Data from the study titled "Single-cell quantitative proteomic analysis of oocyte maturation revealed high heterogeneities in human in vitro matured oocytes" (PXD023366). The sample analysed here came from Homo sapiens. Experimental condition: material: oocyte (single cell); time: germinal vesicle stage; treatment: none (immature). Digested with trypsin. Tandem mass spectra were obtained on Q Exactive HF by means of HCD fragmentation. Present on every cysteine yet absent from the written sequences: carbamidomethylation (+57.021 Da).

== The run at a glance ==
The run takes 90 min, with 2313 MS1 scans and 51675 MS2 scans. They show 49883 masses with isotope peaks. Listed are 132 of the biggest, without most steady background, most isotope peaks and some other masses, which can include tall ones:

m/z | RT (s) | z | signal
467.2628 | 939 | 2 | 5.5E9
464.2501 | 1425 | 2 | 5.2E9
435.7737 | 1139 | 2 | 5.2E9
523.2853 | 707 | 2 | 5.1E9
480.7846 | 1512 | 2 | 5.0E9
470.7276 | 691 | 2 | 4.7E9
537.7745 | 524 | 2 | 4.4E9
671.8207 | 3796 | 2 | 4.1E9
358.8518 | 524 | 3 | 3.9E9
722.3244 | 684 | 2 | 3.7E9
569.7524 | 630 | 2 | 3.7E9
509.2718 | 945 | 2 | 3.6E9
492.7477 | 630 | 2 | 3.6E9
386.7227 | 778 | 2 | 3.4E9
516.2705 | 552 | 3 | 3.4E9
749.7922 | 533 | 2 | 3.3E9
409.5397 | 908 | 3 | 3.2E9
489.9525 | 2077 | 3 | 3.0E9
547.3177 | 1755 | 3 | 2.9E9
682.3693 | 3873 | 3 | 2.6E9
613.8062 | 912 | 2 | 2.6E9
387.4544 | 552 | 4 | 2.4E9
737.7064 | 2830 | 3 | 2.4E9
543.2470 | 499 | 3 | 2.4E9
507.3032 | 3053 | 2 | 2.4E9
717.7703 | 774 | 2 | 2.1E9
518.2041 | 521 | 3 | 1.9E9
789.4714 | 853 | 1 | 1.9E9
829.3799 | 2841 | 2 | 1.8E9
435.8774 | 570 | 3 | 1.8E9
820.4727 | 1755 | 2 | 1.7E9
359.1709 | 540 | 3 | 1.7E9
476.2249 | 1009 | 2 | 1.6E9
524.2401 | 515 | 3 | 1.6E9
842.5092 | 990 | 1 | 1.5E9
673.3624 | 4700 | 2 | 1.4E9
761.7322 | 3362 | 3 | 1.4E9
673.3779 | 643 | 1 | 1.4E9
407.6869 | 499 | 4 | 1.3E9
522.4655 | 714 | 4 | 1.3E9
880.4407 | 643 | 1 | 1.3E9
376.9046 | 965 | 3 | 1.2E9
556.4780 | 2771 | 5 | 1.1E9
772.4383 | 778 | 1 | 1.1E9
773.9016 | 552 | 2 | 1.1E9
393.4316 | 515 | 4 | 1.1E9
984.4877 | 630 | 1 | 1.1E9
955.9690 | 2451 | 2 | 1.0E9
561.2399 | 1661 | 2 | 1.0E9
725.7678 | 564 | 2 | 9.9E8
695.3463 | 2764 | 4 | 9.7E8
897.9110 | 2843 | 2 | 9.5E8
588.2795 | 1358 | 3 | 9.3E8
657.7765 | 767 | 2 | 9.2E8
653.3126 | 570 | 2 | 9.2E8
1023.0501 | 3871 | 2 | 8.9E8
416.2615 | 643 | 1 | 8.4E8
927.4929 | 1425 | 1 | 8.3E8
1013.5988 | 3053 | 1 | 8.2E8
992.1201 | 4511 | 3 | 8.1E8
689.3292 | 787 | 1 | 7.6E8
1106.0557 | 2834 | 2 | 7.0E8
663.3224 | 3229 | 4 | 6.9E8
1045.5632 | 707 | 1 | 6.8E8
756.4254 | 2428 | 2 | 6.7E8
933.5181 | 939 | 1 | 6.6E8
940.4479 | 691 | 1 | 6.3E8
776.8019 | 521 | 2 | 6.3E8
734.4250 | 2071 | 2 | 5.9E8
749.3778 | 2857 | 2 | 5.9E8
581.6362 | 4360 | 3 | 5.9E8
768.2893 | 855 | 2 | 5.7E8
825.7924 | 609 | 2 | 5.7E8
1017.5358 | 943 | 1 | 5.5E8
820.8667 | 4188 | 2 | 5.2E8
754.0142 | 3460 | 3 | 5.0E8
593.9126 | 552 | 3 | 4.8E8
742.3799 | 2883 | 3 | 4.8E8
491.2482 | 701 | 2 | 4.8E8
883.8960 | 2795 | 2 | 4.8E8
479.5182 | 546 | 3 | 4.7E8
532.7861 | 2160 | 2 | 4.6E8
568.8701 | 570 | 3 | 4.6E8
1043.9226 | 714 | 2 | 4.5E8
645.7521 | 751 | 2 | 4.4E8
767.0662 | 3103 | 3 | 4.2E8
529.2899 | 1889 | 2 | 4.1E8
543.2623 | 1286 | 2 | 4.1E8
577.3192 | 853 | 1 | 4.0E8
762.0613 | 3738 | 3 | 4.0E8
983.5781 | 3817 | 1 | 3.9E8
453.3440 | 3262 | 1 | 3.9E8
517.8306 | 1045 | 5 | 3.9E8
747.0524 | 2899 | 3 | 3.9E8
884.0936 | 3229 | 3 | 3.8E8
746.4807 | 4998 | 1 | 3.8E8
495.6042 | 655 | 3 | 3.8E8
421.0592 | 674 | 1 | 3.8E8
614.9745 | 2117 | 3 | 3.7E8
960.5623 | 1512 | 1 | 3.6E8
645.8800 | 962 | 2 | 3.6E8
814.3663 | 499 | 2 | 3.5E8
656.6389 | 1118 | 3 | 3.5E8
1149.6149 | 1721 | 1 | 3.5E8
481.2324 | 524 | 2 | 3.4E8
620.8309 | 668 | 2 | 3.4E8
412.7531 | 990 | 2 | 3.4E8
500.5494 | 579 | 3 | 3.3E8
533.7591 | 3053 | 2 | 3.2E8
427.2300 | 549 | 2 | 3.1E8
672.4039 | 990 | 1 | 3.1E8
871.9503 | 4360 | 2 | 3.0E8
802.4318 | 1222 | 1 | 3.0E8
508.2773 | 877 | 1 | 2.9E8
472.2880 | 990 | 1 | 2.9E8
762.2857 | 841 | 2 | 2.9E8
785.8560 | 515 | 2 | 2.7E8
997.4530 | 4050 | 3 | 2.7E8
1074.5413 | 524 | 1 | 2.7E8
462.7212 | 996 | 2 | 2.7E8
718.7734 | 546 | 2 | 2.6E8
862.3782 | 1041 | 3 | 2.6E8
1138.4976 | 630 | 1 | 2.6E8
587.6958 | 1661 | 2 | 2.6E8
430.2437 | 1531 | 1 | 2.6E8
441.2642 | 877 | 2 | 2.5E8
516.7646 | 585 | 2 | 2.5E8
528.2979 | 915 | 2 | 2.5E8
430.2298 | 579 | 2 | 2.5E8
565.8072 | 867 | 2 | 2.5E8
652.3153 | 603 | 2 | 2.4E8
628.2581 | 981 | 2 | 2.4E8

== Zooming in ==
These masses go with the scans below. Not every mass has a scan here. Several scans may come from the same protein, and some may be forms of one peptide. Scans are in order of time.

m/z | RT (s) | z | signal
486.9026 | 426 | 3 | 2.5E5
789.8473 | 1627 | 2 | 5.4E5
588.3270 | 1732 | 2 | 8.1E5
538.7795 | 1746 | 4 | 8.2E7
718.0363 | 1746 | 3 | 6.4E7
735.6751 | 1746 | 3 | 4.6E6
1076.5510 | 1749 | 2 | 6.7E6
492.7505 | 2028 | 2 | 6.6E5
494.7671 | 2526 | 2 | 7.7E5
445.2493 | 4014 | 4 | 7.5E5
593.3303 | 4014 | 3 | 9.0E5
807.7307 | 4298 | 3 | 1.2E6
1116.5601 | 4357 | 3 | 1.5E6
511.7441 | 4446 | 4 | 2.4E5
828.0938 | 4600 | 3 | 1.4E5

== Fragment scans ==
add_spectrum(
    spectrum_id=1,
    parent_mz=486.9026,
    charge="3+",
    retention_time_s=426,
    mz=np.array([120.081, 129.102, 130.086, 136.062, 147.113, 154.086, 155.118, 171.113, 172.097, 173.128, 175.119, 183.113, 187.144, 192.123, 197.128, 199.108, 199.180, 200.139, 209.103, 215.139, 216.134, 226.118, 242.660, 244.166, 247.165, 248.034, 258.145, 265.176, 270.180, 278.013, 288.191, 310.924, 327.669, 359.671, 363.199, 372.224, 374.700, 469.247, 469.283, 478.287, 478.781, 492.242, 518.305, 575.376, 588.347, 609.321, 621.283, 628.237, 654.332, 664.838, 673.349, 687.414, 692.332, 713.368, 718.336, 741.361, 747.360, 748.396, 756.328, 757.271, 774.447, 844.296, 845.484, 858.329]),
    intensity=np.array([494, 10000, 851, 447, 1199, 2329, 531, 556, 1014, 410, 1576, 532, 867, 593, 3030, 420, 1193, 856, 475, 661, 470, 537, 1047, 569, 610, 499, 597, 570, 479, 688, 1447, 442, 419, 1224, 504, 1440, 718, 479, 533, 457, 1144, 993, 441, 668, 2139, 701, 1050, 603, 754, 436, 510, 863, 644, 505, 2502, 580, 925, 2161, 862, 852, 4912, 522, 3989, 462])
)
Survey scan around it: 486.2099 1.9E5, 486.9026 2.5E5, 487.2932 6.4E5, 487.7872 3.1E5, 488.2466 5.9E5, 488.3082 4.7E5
Explained peaks:
175.119 → y1
363.199 → y3
492.242 → y4
621.283 → y5
718.336 → y6
359.671 → y6^2
469.247 → b5
654.332 → b7
327.669 → b7^2
741.361 → b8
713.368 → a8
Best hit: RPGGTQGSPEETSR, probability 90%
Source protein: Transmembrane protein 143 (TMEM143, Q96AN5)

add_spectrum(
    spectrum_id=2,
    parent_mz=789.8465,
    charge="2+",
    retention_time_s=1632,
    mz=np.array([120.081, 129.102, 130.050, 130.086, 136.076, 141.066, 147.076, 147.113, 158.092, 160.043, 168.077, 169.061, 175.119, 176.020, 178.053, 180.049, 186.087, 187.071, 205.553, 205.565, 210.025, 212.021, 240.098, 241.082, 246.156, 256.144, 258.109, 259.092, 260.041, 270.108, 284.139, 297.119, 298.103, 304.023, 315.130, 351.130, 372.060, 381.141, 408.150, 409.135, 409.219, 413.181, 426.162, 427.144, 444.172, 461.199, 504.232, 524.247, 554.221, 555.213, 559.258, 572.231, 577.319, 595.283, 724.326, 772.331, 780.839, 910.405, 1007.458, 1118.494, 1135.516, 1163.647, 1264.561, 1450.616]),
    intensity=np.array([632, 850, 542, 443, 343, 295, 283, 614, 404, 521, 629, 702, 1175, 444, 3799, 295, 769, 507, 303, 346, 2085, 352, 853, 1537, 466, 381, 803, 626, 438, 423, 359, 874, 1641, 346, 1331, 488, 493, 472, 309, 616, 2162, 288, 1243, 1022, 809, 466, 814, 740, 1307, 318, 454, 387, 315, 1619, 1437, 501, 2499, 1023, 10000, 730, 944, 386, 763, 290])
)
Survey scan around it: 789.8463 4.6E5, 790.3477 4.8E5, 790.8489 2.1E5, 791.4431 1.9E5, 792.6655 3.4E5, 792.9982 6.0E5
Explained peaks:
175.119 → y1
246.156 → y2
409.219 → y3
524.247 → y4
595.283 → y5
724.326 → y6
910.405 → y7
1007.458 → y8
504.232 → y8^2
1135.516 → y9
1264.561 → y10
1450.616 → y12
186.087 → b2
315.130 → b3
444.172 → b4
572.231 → b5
1118.494 → y9-17
559.258 → y9-18^2
168.077 → b2-18
169.061 → b2-17
297.119 → b3-18
298.103 → b3-17
426.162 → b4-18
427.144 → b4-17
554.221 → b5-18
158.092 → a2
780.839 → parent-18^2
187.071 → internal GE
240.098 → internal EQ-18
241.082 → internal EE-18
256.144 → internal PW-28
258.109 → internal EQ
259.092 → internal EE
284.139 → internal PW
413.181 → internal PWE
136.076 → immonium Y
Best hit: QGEEQPWEADYAR, probability 99%
Source protein: Caprin-2 (CAPRIN2, Q6IMN6)

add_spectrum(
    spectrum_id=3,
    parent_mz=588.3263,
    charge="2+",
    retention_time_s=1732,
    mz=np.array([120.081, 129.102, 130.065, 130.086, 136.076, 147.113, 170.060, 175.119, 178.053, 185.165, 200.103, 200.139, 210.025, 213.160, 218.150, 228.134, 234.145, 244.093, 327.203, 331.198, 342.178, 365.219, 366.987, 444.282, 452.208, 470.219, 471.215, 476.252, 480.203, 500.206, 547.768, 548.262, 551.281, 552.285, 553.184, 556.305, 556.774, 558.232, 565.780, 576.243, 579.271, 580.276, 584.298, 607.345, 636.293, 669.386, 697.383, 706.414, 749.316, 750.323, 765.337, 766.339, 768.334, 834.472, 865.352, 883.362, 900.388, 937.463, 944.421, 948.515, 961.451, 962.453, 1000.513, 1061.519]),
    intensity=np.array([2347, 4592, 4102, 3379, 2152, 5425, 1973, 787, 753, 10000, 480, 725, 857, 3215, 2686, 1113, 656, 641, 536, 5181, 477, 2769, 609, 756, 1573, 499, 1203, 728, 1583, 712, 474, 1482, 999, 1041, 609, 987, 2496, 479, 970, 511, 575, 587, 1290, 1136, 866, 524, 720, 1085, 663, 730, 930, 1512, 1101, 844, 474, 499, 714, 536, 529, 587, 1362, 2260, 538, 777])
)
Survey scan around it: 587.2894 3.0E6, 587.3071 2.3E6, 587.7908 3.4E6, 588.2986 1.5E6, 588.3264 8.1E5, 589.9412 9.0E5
Explained peaks:
147.113 → y1
234.145 → y2
331.198 → y3
444.282 → y4
607.345 → y5
706.414 → y6
834.472 → y8
948.515 → y9
228.134 → b3
342.178 → b4
129.102 → y1-18
130.086 → y1-17
200.139 → a3
136.076 → immonium Y
Best hit: GGLNGAVYLPSK, probability 99%
Source protein: Caprin-2 (CAPRIN2, Q6IMN6)

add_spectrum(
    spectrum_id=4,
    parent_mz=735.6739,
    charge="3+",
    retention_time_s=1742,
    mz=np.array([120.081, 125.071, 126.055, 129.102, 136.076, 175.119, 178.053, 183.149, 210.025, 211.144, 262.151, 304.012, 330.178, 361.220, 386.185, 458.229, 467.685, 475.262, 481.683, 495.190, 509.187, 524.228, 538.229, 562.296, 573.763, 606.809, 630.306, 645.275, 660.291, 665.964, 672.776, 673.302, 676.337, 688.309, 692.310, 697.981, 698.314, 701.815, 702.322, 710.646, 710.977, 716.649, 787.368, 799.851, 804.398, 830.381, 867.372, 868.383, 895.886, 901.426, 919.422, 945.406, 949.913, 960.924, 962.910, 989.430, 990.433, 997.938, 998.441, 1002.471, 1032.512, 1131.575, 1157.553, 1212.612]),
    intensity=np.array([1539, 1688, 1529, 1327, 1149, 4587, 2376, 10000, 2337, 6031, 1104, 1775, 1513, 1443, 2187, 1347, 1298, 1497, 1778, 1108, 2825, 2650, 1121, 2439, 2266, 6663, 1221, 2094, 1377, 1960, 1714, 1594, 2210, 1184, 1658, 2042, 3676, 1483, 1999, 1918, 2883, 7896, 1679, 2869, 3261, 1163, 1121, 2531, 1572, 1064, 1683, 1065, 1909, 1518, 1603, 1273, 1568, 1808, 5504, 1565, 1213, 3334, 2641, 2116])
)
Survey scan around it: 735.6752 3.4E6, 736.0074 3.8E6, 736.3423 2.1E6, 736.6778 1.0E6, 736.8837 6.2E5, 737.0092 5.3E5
Explained peaks: no assignments
Best hit: unidentified

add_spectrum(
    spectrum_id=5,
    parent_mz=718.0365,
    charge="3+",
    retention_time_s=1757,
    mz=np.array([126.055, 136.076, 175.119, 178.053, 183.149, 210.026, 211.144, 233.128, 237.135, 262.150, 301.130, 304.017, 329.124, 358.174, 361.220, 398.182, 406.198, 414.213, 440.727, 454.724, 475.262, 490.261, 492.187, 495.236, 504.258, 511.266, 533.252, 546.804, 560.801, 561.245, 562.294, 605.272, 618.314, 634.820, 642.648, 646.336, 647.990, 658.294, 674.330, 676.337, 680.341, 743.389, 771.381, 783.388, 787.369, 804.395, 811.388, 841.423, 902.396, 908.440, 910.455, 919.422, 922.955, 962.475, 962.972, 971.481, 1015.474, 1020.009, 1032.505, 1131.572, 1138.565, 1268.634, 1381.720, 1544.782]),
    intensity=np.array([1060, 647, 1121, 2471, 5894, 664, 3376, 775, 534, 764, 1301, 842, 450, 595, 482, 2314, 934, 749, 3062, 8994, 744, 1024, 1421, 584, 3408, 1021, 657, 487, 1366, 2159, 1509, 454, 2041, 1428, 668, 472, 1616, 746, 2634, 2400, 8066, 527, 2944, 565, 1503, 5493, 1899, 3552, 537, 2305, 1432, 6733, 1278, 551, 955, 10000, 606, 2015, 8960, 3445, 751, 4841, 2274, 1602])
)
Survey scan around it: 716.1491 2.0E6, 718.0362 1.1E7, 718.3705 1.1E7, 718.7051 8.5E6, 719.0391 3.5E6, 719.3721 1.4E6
Explained peaks:
175.119 → y1
262.150 → y2
361.220 → y3
475.262 → y4
562.294 → y5
676.337 → y6
804.395 → y7
919.422 → y8
1032.505 → y9
1131.572 → y10
1268.634 → y11
634.820 → y11^2
1381.720 → y12
1544.782 → y13
841.423 → y14^2
922.955 → y15^2
971.481 → y16^2
647.990 → y16^3
1020.009 → y17^2
680.341 → y17^3
211.144 → b2
771.381 → b6
511.266 → b8^2
560.801 → b9^2
787.369 → y7-17
902.396 → y8-17
1015.474 → y9-17
962.475 → y16-18^2
962.972 → y16-17^2
183.149 → a2
743.389 → a6
237.135 → internal HV
301.130 → internal YH
358.174 → internal PPY
398.182 → internal PYH
414.213 → internal HYI
495.236 → internal PPYH
561.245 → internal PYHY
658.294 → internal PPYHY
674.330 → internal PYHYI
811.388 → internal PYHYIH
136.076 → immonium Y
Best hit: IPPYHYIHVLDQNSNVSR, probability 99%
Source protein: Major vault protein (MVP, Q14764)

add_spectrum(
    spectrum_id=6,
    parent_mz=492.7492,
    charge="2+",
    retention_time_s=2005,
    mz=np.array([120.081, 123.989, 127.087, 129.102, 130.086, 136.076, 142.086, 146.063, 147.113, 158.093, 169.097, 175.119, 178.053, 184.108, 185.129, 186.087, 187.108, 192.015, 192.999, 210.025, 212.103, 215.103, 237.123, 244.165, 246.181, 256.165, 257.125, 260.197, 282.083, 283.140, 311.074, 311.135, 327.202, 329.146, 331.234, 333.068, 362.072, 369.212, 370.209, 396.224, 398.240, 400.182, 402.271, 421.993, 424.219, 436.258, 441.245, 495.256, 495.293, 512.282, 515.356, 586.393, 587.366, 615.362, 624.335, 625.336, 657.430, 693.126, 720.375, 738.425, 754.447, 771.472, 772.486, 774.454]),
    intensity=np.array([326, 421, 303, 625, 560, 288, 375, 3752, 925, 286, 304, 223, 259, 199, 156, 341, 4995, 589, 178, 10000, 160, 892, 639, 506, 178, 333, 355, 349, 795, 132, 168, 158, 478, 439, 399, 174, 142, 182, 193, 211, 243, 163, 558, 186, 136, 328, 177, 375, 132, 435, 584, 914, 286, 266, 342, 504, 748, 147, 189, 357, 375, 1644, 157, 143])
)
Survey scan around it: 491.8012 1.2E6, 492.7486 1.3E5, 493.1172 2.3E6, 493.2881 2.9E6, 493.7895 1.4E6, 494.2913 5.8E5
Explained peaks: no assignments
Best hit: none found
Part of the spectrum fits: DVNAAIAAIK, 2+, precursor 493.29. Ions: y1 147.113, b2 215.103, y2 260.197, b3 329.146, y3 331.234, b4 400.182, y4 402.271, y5 515.356, y6 586.393, y7 657.430, y8 771.472

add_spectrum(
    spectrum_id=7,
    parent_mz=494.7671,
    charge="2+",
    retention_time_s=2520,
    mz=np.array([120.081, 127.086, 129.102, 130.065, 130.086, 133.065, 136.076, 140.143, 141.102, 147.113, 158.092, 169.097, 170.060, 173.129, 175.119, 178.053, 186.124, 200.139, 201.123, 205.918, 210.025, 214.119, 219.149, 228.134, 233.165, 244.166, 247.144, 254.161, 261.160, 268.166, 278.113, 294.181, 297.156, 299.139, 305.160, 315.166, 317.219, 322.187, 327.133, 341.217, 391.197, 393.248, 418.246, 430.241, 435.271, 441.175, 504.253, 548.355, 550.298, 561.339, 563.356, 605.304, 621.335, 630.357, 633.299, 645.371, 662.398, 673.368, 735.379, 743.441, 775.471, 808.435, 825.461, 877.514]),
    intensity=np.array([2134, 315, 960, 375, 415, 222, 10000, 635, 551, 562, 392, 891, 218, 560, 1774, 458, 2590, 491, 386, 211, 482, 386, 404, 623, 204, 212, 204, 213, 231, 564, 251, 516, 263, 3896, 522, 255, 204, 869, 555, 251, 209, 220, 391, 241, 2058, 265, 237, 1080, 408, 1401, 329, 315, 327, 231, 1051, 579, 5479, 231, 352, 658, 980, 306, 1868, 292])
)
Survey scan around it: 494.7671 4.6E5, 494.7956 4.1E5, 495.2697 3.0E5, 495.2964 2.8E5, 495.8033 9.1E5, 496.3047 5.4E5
Explained peaks:
175.119 → y1
322.187 → y2
435.271 → y3
548.355 → y4
662.398 → y5
825.461 → y6
327.133 → b2
441.175 → b3
158.092 → y1-17
305.160 → y2-17
418.246 → y3-17
645.371 → y5-17
808.435 → y6-17
299.139 → a2
200.139 → internal NI-28
228.134 → internal NI
233.165 → internal LF-28
261.160 → internal LF
278.113 → internal YN
341.217 → internal NIL
391.197 → internal YNI
120.081 → immonium F
136.076 → immonium Y
Best hit: YYNILFR, probability 99%
Source protein: Piwi-like protein 3 (PIWIL3, Q7Z3Z3)
Probably mixed in: NVTLPAVFK, 2+, precursor 494.80. Ions: y1 147.113, b2 214.119, y2 294.181, b3 315.166, y3 393.248, y5 561.339, y7 775.471

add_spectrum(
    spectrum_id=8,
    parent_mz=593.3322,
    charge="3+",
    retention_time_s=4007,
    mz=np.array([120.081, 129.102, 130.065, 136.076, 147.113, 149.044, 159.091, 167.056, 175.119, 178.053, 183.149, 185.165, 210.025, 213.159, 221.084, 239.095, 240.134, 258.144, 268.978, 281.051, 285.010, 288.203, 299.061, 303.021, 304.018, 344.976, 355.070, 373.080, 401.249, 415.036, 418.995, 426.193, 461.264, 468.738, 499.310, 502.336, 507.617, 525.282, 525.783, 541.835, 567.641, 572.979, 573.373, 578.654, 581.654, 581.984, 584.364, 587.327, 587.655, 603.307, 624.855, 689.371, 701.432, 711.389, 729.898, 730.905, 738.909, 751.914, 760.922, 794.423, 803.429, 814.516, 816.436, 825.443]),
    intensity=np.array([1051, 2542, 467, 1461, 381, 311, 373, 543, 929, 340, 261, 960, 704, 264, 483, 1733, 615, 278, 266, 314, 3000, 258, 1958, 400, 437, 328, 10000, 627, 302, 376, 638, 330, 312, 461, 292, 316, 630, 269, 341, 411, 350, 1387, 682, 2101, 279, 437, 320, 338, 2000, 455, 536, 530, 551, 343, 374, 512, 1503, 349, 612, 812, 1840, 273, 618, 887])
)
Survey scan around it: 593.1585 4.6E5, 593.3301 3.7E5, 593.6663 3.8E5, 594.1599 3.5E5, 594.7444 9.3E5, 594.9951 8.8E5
Explained peaks:
175.119 → y1
288.203 → y2
502.336 → y4
573.373 → y5
701.432 → y6
814.516 → y7
711.389 → y12^2
760.922 → y13^2
507.617 → y13^3
825.443 → y14^2
258.144 → b2
426.193 → b7^2
603.307 → b10^2
751.914 → y13-18^2
816.436 → y14-18^2
240.134 → b2-18
587.327 → parent-18^3
587.655 → parent-17^3
Best hit: KEVEVVEIIQATIIR, carrying a potassium ion in place of a proton (+37.956 Da) at an undetermined site, probability 90%
Source protein: Major vault protein (MVP, Q14764)

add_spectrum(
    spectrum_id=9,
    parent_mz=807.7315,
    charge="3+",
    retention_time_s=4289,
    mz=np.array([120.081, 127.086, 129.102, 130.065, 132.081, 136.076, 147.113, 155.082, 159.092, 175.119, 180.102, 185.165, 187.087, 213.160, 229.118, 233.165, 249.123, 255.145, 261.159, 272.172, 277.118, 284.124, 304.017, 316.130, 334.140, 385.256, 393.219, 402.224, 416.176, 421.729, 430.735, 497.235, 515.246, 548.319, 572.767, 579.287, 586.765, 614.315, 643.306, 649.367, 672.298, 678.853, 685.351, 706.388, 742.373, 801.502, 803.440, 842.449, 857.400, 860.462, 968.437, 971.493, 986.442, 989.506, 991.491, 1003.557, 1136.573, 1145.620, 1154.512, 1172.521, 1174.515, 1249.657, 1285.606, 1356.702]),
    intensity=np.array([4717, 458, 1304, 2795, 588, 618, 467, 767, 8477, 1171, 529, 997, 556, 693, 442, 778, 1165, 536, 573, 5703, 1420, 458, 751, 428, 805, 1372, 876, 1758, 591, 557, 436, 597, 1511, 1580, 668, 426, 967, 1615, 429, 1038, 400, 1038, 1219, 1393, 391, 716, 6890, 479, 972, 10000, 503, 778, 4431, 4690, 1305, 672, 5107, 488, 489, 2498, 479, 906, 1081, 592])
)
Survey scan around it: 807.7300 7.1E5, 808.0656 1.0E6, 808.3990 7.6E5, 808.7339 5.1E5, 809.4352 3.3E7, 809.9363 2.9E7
Explained peaks:
175.119 → y1
272.172 → y2
385.256 → y3
548.319 → y4
649.367 → y5
706.388 → y6
803.440 → y7
402.224 → y7^2
860.462 → y8
430.735 → y8^2
989.506 → y9
1136.573 → y10
1249.657 → y11
416.176 → b4
515.246 → b5
614.315 → b6
685.351 → b7
742.373 → b8
857.400 → b9
986.442 → b10
1172.521 → b11
586.765 → b11^2
1285.606 → b12
643.306 → b12^2
255.145 → y2-17
393.219 → y7-18^2
842.449 → y8-18
421.729 → y8-18^2
971.493 → y9-18
497.235 → b5-18
249.123 → b5-18^2
968.437 → b10-18
1154.512 → b11-18
127.086 → internal GP-28
155.082 → internal GP
233.165 → internal LF-28
261.159 → internal LF
277.118 → internal FE
284.124 → internal EGP
316.130 → internal EW
334.140 → internal FEG
120.081 → immonium F
136.076 → immonium Y
159.092 → immonium W
Best hit: DGDKVVAGDEWLFEGPGTYIPR, probability 99%
Source protein: Major vault protein (MVP, Q14764)

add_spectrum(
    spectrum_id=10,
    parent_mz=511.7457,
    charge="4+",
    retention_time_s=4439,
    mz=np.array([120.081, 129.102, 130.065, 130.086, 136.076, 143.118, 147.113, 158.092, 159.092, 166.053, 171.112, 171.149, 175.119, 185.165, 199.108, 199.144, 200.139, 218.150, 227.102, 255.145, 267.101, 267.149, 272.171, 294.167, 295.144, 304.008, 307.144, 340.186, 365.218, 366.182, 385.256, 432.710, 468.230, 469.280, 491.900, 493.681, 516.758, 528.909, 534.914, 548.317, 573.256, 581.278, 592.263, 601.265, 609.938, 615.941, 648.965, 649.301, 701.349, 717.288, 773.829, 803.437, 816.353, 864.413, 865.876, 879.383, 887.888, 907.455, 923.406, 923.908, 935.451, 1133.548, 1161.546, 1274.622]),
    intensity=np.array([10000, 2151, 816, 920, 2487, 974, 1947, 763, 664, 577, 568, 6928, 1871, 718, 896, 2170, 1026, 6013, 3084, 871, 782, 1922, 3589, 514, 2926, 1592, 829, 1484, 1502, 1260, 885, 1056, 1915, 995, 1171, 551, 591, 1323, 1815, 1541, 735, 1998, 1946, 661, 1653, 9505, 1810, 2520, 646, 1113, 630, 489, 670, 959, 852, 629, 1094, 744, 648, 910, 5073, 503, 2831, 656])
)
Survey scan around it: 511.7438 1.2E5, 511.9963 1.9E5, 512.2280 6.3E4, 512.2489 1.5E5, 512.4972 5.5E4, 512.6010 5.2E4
Explained peaks:
175.119 → y1
272.171 → y2
385.256 → y3
548.317 → y4
803.437 → y7
887.888 → y15^2
923.406 → y16^2
199.144 → b2
158.092 → y1-17
255.145 → y2-17
879.383 → y15-17^2
171.149 → a2
120.081 → immonium F
136.076 → immonium Y
159.092 → immonium W
923.908 → y16^2 13C
Best hit: VVAGDEWLFEGPGTYIPR and a potassium ion in place of a proton (+37.956 Da), position not fixed by the fragments, probability 40%; alternatively other, probability 60%
Source protein: Major vault protein (MVP, Q14764), if the peptide is right

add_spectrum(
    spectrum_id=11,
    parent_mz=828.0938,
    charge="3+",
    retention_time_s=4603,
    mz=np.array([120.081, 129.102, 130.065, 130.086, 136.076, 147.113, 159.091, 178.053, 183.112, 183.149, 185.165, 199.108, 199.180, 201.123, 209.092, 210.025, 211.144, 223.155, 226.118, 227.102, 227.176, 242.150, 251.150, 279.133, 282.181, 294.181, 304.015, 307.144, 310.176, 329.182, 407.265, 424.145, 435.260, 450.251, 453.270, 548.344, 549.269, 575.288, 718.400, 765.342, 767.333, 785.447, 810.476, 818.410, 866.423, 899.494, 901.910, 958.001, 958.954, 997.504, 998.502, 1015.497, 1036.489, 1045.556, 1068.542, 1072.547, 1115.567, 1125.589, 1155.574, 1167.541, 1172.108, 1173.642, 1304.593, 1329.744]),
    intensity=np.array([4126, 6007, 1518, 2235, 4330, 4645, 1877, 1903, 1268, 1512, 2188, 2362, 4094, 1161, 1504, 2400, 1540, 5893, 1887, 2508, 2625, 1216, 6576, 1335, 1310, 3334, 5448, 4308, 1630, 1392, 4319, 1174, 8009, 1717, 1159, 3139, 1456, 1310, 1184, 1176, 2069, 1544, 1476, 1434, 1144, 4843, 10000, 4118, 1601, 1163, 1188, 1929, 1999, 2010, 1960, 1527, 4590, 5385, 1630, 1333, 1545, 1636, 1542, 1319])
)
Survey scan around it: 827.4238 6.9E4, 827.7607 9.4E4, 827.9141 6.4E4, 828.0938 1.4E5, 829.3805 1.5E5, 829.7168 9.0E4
Explained peaks:
147.113 → y1
307.144 → y2
549.269 → y4
765.342 → y6
1036.489 → y9
1167.541 → y10
1304.593 → y11
901.910 → y15^2
227.102 → b2
453.270 → b4
129.102 → y1-18
130.086 → y1-17
209.092 → b2-18
435.260 → b4-18
548.344 → b5-18
958.001 → b17-18^2
199.108 → a2
767.333 → internal PQLCHM
Best hit: EPILLIPQLCHMTGLTDEICK isolated at M+1, probability 99%
Source protein: Piwi-like protein 3 (PIWIL3, Q7Z3Z3)

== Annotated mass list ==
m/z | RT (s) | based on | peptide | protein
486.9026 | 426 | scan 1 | RPGGTQGSPEETSR | TMEM143
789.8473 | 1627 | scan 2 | QGEEQPWEADYAR | CAPRIN2
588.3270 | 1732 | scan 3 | GGLNGAVYLPSK | CAPRIN2
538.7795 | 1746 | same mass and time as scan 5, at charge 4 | IPPYHYIHVLDQNSNVSR | MVP
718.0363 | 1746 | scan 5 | IPPYHYIHVLDQNSNVSR | MVP
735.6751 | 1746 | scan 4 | not assigned | -
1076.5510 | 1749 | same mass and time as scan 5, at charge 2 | IPPYHYIHVLDQNSNVSR | MVP
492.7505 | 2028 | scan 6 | not assigned | -
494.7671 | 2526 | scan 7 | YYNILFR | PIWIL3
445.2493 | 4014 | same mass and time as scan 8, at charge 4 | KEVEVVEIIQATIIR + a potassium ion in place of a proton (+37.956 Da) (site open) | MVP
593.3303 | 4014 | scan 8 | KEVEVVEIIQATIIR plus a potassium ion in place of a proton (+37.956 Da), site not determined | MVP
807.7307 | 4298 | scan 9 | DGDKVVAGDEWLFEGPGTYIPR | MVP
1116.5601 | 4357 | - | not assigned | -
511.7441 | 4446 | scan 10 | VVAGDEWLFEGPGTYIPR with a potassium ion in place of a proton (+37.956 Da) (unlocalised) (only a guess) | MVP, if the peptide is right
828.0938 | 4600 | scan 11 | EPILLIPQLCHMTGLTDEICK isolated at M+1 | PIWIL3

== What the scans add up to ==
- Scans 2 and 3: 2 peptides of Caprin-2 (CAPRIN2, Q6IMN6). These scans cover residues 238-249 and 384-396 of its 1127 residues.
- Scans 5, 8 and 9: 3 peptides of Major vault protein (MVP, Q14764). These scans cover residues 10-27 and 133-169 of its 893 residues. Scan 10 may belong here too.
- Scans 7 and 11: 2 peptides of Piwi-like protein 3 (PIWIL3, Q7Z3Z3). These scans cover residues 224-230 and 393-413 of its 882 residues.